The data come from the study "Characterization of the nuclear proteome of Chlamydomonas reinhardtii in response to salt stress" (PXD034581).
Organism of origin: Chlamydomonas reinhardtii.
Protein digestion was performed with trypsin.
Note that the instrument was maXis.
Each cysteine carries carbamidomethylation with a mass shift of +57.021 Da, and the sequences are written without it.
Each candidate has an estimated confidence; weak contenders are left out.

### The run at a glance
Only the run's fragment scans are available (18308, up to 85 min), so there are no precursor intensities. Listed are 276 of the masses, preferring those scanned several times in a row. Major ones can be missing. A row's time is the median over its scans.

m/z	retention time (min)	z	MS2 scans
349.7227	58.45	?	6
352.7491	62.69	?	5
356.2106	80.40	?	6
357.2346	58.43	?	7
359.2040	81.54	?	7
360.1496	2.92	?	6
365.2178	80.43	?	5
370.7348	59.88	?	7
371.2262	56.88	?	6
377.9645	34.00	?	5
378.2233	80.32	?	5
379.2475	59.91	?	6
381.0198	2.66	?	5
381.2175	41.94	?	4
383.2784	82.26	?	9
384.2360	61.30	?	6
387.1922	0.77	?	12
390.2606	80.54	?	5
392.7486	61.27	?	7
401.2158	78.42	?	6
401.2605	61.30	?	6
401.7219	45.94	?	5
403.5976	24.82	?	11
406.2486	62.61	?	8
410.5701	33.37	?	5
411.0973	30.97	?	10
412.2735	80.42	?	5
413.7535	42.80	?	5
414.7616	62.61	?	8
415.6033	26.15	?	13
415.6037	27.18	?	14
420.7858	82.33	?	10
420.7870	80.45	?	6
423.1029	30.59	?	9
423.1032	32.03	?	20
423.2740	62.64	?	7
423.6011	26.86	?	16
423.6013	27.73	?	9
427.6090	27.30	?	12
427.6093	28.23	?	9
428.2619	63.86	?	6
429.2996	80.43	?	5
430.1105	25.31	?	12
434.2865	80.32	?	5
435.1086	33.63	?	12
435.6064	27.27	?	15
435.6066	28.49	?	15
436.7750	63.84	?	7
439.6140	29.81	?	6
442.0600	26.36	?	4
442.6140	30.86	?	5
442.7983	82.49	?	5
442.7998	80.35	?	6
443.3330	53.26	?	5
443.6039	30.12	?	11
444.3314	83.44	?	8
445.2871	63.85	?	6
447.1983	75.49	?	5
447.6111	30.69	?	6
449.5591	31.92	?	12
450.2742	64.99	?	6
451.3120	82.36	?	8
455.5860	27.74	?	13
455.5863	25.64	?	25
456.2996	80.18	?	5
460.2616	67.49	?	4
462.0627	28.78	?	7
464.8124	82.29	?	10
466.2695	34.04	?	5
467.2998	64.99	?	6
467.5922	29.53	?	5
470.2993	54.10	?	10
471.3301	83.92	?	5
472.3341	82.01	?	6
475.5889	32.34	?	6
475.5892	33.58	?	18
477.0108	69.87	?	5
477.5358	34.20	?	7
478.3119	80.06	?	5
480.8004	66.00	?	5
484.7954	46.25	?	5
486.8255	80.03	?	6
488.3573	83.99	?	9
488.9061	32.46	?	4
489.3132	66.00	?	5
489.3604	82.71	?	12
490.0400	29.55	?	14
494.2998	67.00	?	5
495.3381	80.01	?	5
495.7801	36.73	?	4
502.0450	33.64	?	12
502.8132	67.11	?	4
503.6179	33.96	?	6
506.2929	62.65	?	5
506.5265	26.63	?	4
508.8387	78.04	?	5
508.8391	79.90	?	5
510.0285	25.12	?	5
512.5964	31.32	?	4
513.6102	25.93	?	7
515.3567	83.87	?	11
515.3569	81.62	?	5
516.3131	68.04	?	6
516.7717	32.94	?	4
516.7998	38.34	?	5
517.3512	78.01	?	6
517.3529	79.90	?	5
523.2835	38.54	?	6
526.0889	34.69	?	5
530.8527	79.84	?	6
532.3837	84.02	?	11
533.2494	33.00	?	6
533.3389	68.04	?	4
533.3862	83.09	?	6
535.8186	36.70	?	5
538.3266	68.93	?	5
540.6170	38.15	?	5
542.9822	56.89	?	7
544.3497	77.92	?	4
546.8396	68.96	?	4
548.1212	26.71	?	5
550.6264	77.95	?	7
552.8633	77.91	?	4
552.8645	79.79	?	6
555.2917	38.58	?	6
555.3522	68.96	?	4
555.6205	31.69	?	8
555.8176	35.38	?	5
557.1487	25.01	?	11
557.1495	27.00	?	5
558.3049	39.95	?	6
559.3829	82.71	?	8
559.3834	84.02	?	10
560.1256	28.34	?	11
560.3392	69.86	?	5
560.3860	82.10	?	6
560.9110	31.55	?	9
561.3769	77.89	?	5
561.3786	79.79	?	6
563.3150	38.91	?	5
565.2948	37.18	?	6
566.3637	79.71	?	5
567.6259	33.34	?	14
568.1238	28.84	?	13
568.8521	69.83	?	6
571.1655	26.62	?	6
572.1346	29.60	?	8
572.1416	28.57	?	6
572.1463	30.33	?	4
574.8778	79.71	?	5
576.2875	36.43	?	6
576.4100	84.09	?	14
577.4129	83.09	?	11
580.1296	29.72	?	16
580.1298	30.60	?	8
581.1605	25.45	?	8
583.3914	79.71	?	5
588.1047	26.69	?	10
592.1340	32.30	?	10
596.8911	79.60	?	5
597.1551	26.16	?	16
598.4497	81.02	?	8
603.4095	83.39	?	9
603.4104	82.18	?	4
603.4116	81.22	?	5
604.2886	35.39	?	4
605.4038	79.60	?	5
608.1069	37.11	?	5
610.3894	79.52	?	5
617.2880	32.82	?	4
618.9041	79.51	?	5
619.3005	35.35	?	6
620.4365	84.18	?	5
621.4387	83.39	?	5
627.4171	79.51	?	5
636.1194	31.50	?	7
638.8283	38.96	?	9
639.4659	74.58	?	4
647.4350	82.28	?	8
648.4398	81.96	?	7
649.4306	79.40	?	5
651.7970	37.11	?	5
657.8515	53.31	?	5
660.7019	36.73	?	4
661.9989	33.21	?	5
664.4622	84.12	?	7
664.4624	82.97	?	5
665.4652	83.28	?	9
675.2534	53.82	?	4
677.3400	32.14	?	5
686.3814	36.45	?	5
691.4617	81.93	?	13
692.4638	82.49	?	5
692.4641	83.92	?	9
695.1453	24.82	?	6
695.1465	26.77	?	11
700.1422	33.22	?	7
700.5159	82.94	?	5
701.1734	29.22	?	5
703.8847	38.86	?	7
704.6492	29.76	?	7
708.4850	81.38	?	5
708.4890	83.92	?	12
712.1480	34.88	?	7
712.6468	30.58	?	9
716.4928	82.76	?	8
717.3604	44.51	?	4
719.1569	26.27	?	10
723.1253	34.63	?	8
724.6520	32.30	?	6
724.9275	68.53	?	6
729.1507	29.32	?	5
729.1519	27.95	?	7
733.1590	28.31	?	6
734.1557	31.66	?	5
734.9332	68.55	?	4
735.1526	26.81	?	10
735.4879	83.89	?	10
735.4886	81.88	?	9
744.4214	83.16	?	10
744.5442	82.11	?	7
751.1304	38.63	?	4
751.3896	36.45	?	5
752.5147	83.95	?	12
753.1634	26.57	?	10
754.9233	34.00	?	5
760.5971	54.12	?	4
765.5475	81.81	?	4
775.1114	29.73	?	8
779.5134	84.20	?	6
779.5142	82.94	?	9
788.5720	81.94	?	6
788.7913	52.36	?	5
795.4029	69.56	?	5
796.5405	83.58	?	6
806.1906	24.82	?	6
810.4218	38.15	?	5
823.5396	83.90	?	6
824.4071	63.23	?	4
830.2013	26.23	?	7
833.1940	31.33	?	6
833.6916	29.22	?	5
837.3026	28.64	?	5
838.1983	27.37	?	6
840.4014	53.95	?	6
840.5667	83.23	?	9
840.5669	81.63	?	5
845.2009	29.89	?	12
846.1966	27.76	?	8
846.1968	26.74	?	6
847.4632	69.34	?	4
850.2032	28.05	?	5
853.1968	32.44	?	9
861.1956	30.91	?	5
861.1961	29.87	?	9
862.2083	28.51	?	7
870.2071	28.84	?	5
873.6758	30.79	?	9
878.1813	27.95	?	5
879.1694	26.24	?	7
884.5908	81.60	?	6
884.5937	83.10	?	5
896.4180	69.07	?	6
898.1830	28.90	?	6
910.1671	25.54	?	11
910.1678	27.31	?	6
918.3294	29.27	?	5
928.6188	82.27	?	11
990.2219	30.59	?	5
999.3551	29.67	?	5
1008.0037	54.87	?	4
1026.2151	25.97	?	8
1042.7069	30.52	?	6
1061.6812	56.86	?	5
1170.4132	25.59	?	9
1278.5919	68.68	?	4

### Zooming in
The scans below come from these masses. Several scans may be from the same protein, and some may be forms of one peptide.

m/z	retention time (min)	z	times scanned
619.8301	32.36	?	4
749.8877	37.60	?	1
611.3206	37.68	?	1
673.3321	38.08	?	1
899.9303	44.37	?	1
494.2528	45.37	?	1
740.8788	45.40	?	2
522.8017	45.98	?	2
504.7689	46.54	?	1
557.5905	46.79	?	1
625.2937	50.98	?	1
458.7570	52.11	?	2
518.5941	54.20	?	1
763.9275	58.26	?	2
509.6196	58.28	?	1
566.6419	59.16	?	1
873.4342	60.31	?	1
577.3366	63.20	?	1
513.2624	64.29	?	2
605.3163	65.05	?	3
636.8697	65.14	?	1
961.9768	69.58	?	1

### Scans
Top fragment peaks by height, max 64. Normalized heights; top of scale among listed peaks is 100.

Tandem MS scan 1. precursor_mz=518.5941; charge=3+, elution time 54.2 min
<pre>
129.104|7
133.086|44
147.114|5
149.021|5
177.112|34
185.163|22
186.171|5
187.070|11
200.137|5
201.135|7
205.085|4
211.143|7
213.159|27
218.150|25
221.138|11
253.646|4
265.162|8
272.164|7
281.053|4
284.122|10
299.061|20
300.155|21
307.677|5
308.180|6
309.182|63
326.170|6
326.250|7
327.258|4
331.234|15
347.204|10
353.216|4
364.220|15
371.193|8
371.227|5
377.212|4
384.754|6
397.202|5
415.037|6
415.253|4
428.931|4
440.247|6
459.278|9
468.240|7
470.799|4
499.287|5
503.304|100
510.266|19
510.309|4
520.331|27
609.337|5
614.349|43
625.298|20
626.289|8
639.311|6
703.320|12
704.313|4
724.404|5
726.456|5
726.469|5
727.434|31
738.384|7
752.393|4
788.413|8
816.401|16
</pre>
Explained peaks:
m/z 347.204: y3
m/z 510.266: y4
m/z 625.298: y5
m/z 703.320: b7
m/z 738.384: y6
m/z 788.413: a8
m/z 816.401: b8
First choice: DGRGM(ox)LGLIDYATR
Reliability: probable

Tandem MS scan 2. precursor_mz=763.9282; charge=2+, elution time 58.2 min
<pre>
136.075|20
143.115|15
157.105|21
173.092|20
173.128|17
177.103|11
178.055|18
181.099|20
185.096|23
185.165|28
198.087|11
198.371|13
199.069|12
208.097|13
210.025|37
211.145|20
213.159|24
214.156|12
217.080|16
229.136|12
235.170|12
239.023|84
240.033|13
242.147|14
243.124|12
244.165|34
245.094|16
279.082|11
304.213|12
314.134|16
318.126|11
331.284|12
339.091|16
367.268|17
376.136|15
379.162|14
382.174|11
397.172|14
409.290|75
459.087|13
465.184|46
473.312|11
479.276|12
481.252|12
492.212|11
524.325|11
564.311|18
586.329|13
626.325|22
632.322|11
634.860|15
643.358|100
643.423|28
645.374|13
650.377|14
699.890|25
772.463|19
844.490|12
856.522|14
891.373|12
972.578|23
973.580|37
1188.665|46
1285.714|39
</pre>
Explained peaks:
m/z 214.156: a3
m/z 242.147: b3
m/z 314.134: internal PSE
m/z 318.126: internal SET
m/z 586.329: y10-NH3(2+)
m/z 643.358: y11(2+)
m/z 643.423: y5
m/z 699.890: y12(2+)
m/z 772.463: y6
m/z 972.578: y8
m/z 1188.665: y10
m/z 1285.714: y11
First choice: GALPSETVENLLRK
Reliability: probable

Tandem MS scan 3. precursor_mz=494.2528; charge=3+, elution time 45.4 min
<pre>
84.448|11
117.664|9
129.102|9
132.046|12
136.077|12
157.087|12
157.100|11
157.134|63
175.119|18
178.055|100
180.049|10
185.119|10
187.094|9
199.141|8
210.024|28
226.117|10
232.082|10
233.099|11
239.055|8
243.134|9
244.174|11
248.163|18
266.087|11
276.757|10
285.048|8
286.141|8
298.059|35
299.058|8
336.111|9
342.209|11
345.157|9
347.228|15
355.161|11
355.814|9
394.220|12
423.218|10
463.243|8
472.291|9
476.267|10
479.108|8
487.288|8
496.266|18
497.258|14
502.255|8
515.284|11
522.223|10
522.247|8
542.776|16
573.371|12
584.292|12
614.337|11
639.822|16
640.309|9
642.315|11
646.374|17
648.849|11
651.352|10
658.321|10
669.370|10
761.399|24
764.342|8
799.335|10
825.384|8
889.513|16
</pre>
Explained peaks:
m/z 129.102: y1-H2O
m/z 136.077: immonium Y
m/z 157.134: a2
m/z 248.163: y2
m/z 286.141: internal DAV
m/z 347.228: y3
m/z 476.267: y4
m/z 584.292: y10(2+)
m/z 639.822: y11-H2O(2+)
m/z 640.309: y11-NH3(2+)
m/z 646.374: y6
m/z 761.399: y7
m/z 889.513: y8
First choice: ALEDYKDAVEVTK
Reliability: secure

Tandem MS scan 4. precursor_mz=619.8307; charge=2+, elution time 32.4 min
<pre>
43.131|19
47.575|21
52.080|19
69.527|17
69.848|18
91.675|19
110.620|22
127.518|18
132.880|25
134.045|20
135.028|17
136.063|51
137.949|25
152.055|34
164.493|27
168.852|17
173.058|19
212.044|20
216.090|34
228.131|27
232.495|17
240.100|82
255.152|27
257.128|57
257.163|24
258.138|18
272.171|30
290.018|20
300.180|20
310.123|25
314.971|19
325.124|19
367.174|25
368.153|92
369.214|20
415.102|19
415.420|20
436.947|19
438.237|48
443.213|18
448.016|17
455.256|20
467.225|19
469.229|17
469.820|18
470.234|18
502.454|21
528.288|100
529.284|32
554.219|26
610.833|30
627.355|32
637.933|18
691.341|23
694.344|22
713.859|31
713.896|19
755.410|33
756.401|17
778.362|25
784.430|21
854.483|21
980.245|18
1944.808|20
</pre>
Explained peaks:
m/z 240.100: b2-NH3
m/z 272.171: y2
m/z 367.174: b3-H2O
m/z 368.153: b3-NH3
m/z 467.225: b4-NH3
m/z 528.288: y4
m/z 610.833: precursor-H2O(2+)
m/z 627.355: y5
m/z 694.344: b6-NH3
m/z 755.410: y6
m/z 854.483: y7
First choice: QQQVQVQQPR
Reliability: secure

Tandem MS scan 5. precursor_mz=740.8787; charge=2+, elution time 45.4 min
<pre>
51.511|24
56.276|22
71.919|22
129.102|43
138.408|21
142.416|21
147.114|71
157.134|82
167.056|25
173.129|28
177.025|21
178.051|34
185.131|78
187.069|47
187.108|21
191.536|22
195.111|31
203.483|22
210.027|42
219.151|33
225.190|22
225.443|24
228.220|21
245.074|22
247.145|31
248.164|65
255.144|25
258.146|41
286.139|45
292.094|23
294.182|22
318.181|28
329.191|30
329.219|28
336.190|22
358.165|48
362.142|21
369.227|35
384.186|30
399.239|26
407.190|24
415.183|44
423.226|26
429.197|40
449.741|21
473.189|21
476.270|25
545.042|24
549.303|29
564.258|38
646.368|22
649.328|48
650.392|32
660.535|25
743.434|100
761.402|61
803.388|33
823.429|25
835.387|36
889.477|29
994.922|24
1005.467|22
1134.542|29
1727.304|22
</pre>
The same neutral mass as scan 3, at another charge and at about the same time. Shared peaks include that scan's y2, y4, y6 and y7.
Explained peaks:
m/z 129.102: y1-H2O
m/z 147.114: y1
m/z 157.134: a2
m/z 185.131: b2
m/z 248.164: y2
m/z 286.139: internal DAV
m/z 329.219: y3-H2O
m/z 358.165: internal LED
m/z 415.183: internal DAVE
m/z 429.197: b4
m/z 476.270: y4
m/z 646.368: y6
m/z 761.402: y7
m/z 835.387: b7
m/z 1134.542: b10
First choice: ALEDYKDAVEVTK
Reliability: secure

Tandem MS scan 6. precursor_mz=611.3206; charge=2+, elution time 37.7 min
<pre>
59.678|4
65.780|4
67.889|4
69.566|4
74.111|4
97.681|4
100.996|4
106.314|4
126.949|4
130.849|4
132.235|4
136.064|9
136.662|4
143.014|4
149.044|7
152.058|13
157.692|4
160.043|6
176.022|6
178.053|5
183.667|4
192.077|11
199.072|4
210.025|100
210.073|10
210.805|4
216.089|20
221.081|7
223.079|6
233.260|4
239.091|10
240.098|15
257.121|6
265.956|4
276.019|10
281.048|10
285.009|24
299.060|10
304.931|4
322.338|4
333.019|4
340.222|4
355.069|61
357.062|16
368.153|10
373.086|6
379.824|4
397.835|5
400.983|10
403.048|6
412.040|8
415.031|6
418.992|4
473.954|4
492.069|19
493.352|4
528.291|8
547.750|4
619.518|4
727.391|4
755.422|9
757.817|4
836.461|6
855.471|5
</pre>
Explained peaks:
m/z 240.098: b2
m/z 368.153: b3
m/z 528.291: y4
m/z 755.422: y6
First choice: (pyro)-QQQVQVQQPR
Reliability: probable

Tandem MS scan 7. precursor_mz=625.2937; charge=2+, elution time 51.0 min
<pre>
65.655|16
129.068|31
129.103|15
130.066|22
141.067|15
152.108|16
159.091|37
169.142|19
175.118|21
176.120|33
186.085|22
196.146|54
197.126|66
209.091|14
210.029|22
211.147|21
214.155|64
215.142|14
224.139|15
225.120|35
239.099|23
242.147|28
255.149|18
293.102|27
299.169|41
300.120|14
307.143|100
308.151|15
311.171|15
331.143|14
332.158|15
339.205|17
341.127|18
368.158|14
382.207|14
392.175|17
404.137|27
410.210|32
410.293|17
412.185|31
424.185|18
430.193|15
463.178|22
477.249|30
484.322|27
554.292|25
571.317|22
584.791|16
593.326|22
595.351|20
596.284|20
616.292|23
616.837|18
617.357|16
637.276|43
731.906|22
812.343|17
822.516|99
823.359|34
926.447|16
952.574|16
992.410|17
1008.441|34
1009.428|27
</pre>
Explained peaks:
m/z 129.103: y1-H2O
m/z 159.091: immonium W
m/z 214.155: a2
m/z 224.139: b2-H2O
m/z 225.120: b2-NH3
m/z 242.147: b2
m/z 299.169: b3
m/z 307.143: y2
m/z 331.143: internal CGL
m/z 404.137: internal WCG
m/z 410.210: b4-NH3
m/z 412.185: y6(2+)
m/z 477.249: y4
m/z 596.284: b5-NH3
m/z 616.292: precursor-H2O(2+)
m/z 637.276: y5
m/z 812.343: b7-H2O
m/z 823.359: y6
m/z 1008.441: y8
First choice: QLGQWCGLCK
Reliability: secure

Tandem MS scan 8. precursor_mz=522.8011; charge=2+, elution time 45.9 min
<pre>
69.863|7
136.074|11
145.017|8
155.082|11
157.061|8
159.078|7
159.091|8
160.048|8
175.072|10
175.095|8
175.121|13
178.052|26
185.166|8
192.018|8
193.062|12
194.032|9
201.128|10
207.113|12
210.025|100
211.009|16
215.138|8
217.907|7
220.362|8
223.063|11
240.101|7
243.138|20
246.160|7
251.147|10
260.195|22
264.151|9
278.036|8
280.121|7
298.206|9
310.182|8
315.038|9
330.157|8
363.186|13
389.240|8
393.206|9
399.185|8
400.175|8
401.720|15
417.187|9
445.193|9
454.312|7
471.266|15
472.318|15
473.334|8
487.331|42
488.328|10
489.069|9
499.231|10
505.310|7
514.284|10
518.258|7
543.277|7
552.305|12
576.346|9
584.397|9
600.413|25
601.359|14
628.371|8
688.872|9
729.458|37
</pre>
Explained peaks:
m/z 175.072: a2
m/z 445.193: b4
m/z 487.331: y4
m/z 514.284: precursor-NH3(2+)
m/z 600.413: y5
m/z 729.458: y6
First choice: SDLELALRK
Reliability: outside chance

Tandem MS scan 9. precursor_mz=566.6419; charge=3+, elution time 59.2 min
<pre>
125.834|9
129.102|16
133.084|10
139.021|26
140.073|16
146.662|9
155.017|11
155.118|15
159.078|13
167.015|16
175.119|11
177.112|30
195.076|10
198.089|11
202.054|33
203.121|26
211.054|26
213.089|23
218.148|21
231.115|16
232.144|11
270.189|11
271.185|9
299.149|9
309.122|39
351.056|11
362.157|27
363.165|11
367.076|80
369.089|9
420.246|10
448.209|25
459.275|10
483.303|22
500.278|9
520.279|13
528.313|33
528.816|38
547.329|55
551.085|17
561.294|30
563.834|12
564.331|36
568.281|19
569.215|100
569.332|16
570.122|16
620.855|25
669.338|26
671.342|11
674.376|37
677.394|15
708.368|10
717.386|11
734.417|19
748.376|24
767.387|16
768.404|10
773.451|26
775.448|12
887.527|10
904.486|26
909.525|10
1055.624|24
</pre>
Explained peaks:
m/z 129.102: y1-H2O
m/z 213.089: b2-H2O
m/z 218.148: y2
m/z 500.278: y4-NH3
m/z 528.313: y9(2+)
m/z 528.816: y9(2+)+i
m/z 563.834: y10(2+)
m/z 620.855: y11(2+)
m/z 677.394: y12(2+)
m/z 734.417: y13(2+)
m/z 887.527: y7
m/z 1055.624: y9
First choice: ETNLNAPAIKEWLAK
Reliability: probable

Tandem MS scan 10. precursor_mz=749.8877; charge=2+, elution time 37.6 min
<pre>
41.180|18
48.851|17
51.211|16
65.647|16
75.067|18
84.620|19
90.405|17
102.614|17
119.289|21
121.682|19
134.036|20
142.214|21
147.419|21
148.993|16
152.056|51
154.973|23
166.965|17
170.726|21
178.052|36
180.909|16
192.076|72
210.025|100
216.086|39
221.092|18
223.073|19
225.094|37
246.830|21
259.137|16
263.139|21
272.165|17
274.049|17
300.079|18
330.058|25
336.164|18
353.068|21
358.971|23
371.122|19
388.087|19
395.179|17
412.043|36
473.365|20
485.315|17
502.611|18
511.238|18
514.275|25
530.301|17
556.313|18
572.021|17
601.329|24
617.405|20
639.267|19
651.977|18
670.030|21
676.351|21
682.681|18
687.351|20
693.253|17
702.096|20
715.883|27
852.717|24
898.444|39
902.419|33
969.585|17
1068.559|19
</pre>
Explained peaks:
m/z 514.275: y5
m/z 530.301: b5
m/z 601.329: b6
m/z 898.444: y8
m/z 1068.559: y10
First choice: APVYVAQQQPQGGR
Reliability: outside chance

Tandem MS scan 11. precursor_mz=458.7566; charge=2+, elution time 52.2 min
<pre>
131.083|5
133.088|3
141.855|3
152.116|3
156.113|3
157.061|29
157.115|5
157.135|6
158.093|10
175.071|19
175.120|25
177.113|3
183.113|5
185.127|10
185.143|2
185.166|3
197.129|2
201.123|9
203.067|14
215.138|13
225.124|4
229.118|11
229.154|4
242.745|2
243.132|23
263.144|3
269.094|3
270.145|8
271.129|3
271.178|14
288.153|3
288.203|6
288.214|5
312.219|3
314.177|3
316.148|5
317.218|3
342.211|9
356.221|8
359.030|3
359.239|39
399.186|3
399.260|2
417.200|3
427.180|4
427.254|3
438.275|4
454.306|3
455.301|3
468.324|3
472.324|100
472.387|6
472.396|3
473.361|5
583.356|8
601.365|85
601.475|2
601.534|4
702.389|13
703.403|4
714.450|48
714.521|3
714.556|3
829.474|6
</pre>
Explained peaks:
m/z 157.135: internal LA-CO
m/z 158.093: y1-NH3
m/z 175.071: a2
m/z 175.120: y1
m/z 185.127: internal LA
m/z 201.123: internal DL-CO
m/z 203.067: b2
m/z 215.138: internal LE-CO
m/z 225.124: internal LE-H2O
m/z 229.118: internal DL
m/z 243.132: internal LE
m/z 271.178: y2-NH3
m/z 288.153: a3
m/z 288.203: y2
m/z 316.148: b3
m/z 342.211: y3-NH3
m/z 359.239: y3
m/z 427.180: b4-H2O
m/z 427.254: internal LELA
m/z 455.301: y4-NH3
m/z 472.324: y4
m/z 583.356: y5-H2O
m/z 601.365: y5
m/z 714.450: y6
m/z 829.474: y7
First choice: SDLELALR
Reliability: secure

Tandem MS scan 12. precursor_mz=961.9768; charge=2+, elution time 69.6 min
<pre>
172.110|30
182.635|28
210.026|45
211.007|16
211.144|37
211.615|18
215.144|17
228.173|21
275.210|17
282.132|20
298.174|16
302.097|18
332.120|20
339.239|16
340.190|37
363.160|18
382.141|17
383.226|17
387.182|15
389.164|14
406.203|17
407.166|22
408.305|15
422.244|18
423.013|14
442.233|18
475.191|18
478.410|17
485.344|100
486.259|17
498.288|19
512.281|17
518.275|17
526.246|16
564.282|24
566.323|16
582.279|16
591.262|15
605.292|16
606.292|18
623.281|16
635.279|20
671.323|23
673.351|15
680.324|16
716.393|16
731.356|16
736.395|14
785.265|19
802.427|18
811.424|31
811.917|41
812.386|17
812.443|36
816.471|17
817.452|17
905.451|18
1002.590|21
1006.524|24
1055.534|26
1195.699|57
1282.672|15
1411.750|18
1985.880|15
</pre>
Explained peaks:
m/z 275.210: y2
m/z 302.097: b3
m/z 485.344: y4
m/z 802.427: y13-H2O(2+)
m/z 811.424: y13(2+)
m/z 1006.524: y8
m/z 1282.672: y10
m/z 1411.750: y11
First choice: DGEPLEYLGWYDPLKK
Reliability: probable

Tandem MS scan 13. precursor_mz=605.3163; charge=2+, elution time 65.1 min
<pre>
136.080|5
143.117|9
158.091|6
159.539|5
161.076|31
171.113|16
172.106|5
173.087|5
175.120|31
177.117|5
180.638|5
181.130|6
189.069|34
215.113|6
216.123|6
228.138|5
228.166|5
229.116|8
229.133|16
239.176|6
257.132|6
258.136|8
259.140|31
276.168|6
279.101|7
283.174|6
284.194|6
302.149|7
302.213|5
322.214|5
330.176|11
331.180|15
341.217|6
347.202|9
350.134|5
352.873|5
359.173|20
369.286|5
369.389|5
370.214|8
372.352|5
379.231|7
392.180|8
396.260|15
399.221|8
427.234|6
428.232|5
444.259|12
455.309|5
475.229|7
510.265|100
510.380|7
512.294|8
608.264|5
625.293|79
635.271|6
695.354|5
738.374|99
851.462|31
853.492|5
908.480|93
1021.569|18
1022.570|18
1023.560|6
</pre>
Compared with scan 1, the neutral mass is about 344.14 Da lighter. The peaks in common include scan 1's y3, y4, y5 and y6. Moved by the same mass: scan 1's b7 to 359.173 (b4 here).
Explained peaks:
m/z 143.117: internal LG-CO
m/z 158.091: y1-NH3
m/z 161.076: a2
m/z 171.113: internal LG
m/z 175.120: y1
m/z 189.069: b2
m/z 229.116: internal ID
m/z 259.140: y2-NH3
m/z 276.168: y2
m/z 284.194: internal LGL
m/z 302.149: b3
m/z 330.176: y3-NH3
m/z 331.180: a4
m/z 347.202: y3
m/z 350.134: internal DYA
m/z 359.173: b4
m/z 392.180: internal IDY
m/z 399.221: internal GLID
m/z 510.265: y4
m/z 608.264: y5-NH3
m/z 625.293: y5
m/z 738.374: y6
m/z 851.462: y7
m/z 908.480: y8
m/z 1021.569: y9
m/z 1022.570: y9+i
First choice: GMLGLIDYATR
Reliability: secure

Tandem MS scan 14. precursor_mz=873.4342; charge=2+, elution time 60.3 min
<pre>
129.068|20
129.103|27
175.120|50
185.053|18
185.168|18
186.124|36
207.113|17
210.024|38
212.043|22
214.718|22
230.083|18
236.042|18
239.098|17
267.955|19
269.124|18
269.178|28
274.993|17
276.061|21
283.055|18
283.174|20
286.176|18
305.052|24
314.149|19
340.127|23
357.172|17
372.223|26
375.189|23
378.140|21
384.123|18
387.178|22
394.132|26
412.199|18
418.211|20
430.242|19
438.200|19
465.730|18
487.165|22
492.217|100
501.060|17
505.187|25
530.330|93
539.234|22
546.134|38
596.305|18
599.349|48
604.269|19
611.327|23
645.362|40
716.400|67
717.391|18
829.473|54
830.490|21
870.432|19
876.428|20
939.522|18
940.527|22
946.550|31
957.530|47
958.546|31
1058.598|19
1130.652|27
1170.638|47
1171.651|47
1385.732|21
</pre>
Explained peaks:
m/z 175.120: y1
m/z 505.187: b6
m/z 530.330: y4
m/z 645.362: y5
m/z 716.400: y6
m/z 829.473: y7
m/z 939.522: y8-H2O
m/z 940.527: y8-NH3
m/z 957.530: y8
m/z 1170.638: y10
m/z 1385.732: y13
First choice: ADSSSGANVQLADELLR
Reliability: secure

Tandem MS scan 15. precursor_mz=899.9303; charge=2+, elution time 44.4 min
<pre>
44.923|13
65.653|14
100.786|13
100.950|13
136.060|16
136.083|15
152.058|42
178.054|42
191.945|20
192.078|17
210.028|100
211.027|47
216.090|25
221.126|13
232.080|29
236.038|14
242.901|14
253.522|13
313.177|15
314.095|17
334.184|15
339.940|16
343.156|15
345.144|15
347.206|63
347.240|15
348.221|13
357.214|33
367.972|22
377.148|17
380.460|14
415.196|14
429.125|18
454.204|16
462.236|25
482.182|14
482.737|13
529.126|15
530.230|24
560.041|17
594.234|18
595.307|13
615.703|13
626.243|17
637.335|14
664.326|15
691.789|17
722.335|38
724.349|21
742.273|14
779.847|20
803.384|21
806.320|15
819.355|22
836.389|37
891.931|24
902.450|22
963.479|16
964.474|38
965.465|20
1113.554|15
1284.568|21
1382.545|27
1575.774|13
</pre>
Explained peaks:
m/z 347.206: y3
m/z 357.214: b3
m/z 462.236: y4
m/z 482.737: y8(2+)
m/z 664.326: y11(2+)
m/z 722.335: y6
m/z 819.355: y7-NH3
m/z 836.389: y7
m/z 963.479: b8
m/z 964.474: y8
First choice: KLDDSEFKNPYDTAR
Reliability: secure

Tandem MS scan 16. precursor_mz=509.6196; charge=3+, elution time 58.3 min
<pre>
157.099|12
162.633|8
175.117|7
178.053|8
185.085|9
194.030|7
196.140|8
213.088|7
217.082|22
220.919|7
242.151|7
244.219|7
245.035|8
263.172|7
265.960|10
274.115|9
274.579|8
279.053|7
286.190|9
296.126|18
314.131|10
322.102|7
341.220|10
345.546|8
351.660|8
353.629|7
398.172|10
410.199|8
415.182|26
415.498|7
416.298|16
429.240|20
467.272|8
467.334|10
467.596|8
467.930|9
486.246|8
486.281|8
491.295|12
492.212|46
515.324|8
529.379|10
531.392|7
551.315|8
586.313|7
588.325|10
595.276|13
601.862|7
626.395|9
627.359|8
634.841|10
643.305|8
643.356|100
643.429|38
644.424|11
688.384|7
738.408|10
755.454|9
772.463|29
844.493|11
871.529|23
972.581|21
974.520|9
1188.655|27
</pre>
The same neutral mass as scan 2, at another charge and at about the same time. The peaks in common include that scan's b3, y5, y6, y8, y10 and y11(2+).
Explained peaks:
m/z 242.151: b3
m/z 286.190: y2-NH3
m/z 341.220: internal NLL
m/z 415.182: internal PSET
m/z 416.298: y3
m/z 429.240: y11(3+)
m/z 529.379: y4
m/z 551.315: y9(2+)
m/z 586.313: y10-NH3(2+)
m/z 626.395: y5-NH3
m/z 634.841: y11-NH3(2+)
m/z 643.356: y11(2+)
m/z 643.429: y5
m/z 755.454: y6-NH3
m/z 772.463: y6
m/z 871.529: y7
m/z 972.581: y8
m/z 1188.655: y10
First choice: GALPSETVENLLRK
Reliability: secure

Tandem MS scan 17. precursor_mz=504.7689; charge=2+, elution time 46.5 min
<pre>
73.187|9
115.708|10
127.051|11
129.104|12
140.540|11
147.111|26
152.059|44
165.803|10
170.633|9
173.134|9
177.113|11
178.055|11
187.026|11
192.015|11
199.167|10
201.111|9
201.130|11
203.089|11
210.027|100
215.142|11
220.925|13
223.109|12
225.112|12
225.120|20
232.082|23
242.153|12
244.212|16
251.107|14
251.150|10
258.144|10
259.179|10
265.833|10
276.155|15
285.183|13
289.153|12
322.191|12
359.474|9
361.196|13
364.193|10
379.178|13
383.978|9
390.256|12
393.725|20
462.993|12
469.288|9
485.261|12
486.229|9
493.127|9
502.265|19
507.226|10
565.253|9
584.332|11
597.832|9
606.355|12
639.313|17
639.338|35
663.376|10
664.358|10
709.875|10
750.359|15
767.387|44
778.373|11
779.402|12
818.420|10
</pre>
Explained peaks:
m/z 147.111: y1
m/z 242.153: b3
m/z 258.144: y2-H2O
m/z 276.155: y2
m/z 639.338: y5
m/z 750.359: y6-NH3
m/z 767.387: y6
First choice: GALQSYIEK
Reliability: favoured

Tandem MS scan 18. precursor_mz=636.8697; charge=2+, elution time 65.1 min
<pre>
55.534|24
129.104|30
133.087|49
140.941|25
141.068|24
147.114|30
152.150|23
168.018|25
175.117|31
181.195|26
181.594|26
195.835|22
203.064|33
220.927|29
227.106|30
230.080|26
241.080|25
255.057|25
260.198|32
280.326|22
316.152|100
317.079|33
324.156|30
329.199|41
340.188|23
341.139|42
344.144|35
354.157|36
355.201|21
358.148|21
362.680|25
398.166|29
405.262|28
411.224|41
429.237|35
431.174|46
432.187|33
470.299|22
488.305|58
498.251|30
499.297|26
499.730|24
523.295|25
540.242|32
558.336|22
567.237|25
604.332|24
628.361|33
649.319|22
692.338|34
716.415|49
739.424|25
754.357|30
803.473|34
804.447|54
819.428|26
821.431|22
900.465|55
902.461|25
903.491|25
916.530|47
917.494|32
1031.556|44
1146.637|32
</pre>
Explained peaks:
m/z 147.114: y1
m/z 260.198: y2
m/z 340.188: b3-NH3
m/z 470.299: b4
m/z 488.305: y4
m/z 628.361: precursor-NH3(2+)
m/z 716.415: y6
m/z 900.465: b8
m/z 916.530: y8
m/z 1031.556: y9
First choice: KLDLSLDDLIK
Reliability: secure

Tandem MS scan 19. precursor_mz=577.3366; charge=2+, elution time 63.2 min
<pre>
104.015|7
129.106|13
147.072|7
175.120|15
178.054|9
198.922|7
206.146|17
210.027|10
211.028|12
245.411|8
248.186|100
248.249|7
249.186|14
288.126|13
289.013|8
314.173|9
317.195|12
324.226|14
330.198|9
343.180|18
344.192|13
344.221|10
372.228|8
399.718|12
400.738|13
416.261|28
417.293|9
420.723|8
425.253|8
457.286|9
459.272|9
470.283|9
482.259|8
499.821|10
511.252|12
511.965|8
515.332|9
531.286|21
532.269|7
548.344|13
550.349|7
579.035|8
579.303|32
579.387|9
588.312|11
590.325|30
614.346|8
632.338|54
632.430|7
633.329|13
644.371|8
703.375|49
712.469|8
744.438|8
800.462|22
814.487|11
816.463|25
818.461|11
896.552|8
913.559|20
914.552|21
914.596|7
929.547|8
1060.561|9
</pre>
Explained peaks:
m/z 175.120: y1
m/z 314.173: y6-NH3(2+)
m/z 317.195: y3
m/z 372.228: y7(2+)
m/z 416.261: y4
m/z 644.371: y6
First choice: APNKVDLVAAR
Reliability: favoured

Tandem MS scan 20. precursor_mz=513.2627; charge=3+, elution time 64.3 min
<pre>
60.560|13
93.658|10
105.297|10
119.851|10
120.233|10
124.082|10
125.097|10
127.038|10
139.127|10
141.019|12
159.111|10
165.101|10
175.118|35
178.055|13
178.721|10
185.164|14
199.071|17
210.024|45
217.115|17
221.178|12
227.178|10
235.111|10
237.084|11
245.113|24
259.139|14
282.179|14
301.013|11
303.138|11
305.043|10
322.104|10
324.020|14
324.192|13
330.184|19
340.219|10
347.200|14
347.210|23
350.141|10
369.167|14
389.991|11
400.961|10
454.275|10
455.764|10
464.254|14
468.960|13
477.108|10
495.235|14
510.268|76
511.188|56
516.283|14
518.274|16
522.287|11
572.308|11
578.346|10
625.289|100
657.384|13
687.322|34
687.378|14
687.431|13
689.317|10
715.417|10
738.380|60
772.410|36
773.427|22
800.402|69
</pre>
Relative to scan 1, this peptide measures about 15.99 Da lighter. Shared peaks include that scan's y3, y4, y5 and y6. Shifted by that mass: scan 1's b7 to 687.322, b8 to 800.402.
Explained peaks:
m/z 165.101: y3-H2O(2+)
m/z 175.118: y1
m/z 259.139: y2-NH3
m/z 347.200: y3
m/z 510.268: y4
m/z 625.289: y5
m/z 687.322: b7
m/z 738.380: y6
m/z 772.410: a8
m/z 800.402: b8
First choice: DGRGMLGLIDYATR
Reliability: probable

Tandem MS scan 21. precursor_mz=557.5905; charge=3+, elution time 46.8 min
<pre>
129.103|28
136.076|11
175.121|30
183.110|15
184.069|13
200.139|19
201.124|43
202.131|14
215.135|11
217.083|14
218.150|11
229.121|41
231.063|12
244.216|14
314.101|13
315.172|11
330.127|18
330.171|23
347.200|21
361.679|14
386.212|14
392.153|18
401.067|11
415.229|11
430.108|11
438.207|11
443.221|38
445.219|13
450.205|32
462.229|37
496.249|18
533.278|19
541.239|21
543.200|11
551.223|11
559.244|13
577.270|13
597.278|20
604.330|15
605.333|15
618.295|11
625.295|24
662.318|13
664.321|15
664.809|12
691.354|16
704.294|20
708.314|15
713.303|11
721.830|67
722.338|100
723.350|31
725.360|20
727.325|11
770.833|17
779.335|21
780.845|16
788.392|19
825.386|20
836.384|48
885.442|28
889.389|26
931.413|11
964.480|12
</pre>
Against scan 15, this peptide measures about 128.10 Da lighter. Shared peaks include that scan's y3, y4, y6, y7, y8 and y11(2+). Moved by the same mass: scan 15's b3 to 229.121 (b2 here).
Explained peaks:
m/z 136.076: immonium Y
m/z 175.121: y1
m/z 201.124: a2
m/z 217.083: internal SE
m/z 229.121: b2
m/z 330.171: y3-NH3
m/z 347.200: y3
m/z 361.679: y6(2+)
m/z 462.229: y4
m/z 625.295: y5
m/z 664.321: y11(2+)
m/z 704.294: b12-H2O(2+)
m/z 713.303: b12(2+)
m/z 721.830: y12(2+)
m/z 722.338: y6
m/z 770.833: y13-NH3(2+)
m/z 779.335: y13(2+)
m/z 836.384: y7
m/z 931.413: b8-H2O
m/z 964.480: y8
First choice: LDDSEFKNPYDTAR
Reliability: secure

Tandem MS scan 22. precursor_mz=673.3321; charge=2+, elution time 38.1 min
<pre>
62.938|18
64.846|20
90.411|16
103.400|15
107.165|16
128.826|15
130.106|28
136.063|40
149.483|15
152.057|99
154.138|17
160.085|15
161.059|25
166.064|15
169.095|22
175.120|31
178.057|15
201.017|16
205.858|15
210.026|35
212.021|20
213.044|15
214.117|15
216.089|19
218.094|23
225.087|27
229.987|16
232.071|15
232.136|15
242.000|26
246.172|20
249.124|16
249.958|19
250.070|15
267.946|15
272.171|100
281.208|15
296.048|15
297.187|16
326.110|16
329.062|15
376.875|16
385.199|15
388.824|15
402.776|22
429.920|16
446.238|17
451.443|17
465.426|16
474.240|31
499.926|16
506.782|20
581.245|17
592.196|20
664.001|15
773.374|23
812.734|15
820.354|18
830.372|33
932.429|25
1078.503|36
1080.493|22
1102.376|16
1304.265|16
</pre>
Explained peaks:
m/z 169.095: b2
m/z 175.120: y1
m/z 232.136: y2
m/z 474.240: y5
m/z 773.374: y8
m/z 830.372: y9
m/z 1078.503: y11
First choice: APVFTGANNNAGGR
Reliability: probable

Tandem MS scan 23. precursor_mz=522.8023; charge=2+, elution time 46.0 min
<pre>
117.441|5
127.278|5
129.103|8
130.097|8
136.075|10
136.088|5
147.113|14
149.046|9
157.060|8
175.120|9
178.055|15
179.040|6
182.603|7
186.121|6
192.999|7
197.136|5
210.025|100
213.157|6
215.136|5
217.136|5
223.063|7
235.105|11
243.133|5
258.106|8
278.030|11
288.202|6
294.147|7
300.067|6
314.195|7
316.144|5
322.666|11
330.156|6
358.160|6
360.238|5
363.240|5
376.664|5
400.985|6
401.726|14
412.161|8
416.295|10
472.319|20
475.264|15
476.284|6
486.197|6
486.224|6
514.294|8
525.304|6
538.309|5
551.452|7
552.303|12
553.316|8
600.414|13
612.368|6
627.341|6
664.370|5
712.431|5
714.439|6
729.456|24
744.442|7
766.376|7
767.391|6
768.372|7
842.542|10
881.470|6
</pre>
Against scan 11, this peptide measures about 128.09 Da heavier. Shifted by that mass: that scan's y2 to 416.295 (y3 here), y4 to 600.414 (y5 here), y5 to 729.456 (y6 here), y6 to 842.542 (y7 here).
Explained peaks:
m/z 147.113: y1
m/z 416.295: y3
m/z 514.294: precursor-NH3(2+)
m/z 600.414: y5
m/z 712.431: y6-NH3
m/z 729.456: y6
m/z 842.542: y7
m/z 881.470: b8-NH3
First choice: SDLELALRK
Reliability: probable

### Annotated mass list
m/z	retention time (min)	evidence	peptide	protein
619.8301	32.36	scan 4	QQQVQVQQPR	Uncharacterized protein (A0A2K3DKV6)
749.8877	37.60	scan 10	APVYVAQQQPQGGR (only a guess)	Uncharacterized protein (A0A2K3DKV6), if the peptide is right
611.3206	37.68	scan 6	(pyro)-QQQVQVQQPR	Uncharacterized protein (A0A2K3DKV6)
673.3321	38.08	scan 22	APVFTGANNNAGGR	Uncharacterized protein (A0A2K3DKV6)
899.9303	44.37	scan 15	KLDDSEFKNPYDTAR	RRM domain-containing protein (A8HQ72)
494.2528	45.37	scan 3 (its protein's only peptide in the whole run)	ALEDYKDAVEVTK	Uncharacterized protein (A8J920) (rests on one peptide)
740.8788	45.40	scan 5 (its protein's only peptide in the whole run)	ALEDYKDAVEVTK	Uncharacterized protein (A8J920) (rests on one peptide)
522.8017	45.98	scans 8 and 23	SDLELALRK	RRM domain-containing protein (A8HQ72)
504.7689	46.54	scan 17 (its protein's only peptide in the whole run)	GALQSYIEK (uncertain)	Uncharacterized protein (A0A2K3DPR8), if the peptide is right (rests on one peptide)
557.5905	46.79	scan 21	LDDSEFKNPYDTAR	RRM domain-containing protein (A8HQ72)
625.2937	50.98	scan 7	QLGQWCGLCK	40S ribosomal protein S12 (A8J9T0)
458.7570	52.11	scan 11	SDLELALR	RRM domain-containing protein (A8HQ72)
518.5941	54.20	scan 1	DGRGM(ox)LGLIDYATR	RRM domain-containing protein (A8HQ72)
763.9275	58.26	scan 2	GALPSETVENLLRK	30S ribosomal protein S16, chloroplastic (A8JDN8)
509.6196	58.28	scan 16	GALPSETVENLLRK	30S ribosomal protein S16, chloroplastic (A8JDN8)
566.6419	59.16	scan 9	ETNLNAPAIKEWLAK	30S ribosomal protein S16, chloroplastic (A8JDN8)
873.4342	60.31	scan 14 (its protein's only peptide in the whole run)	ADSSSGANVQLADELLR	Uncharacterized protein (A0A2K3DI38) (rests on one peptide)
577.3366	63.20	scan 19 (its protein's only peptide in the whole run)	APNKVDLVAAR (uncertain)	Uncharacterized protein (A0A2K3CZX8), if the peptide is right (rests on one peptide)
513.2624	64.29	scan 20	DGRGMLGLIDYATR	RRM domain-containing protein (A8HQ72)
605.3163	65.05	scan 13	GMLGLIDYATR	RRM domain-containing protein (A8HQ72)
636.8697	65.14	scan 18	KLDLSLDDLIK	Uncharacterized protein (A0A2K3DKV6)
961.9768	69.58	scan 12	DGEPLEYLGWYDPLKK	30S ribosomal protein S16, chloroplastic (A8JDN8)

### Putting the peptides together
- Scans 1, 11, 13, 15, 20, 21 and 23: 6 peptides of RRM domain-containing protein (CHLRE_01g026450v5, A8HQ72). These scans cover residues 203-239 of its 338 residues. Scan 8 may belong here too.
- Scans 2, 9, 12 and 16: 3 peptides of 30S ribosomal protein S16, chloroplastic (CHLRE_12g494450v5, A8JDN8). These scans cover residues 64-108 of its 128 residues.
- Scans 4, 6, 18 and 22: 3 peptides of Uncharacterized protein (CHLRE_07g344900v5, A0A2K3DKV6). These scans cover residues 10-20, 199-208 and 308-321 of its 399 residues. Scan 10 may belong here too.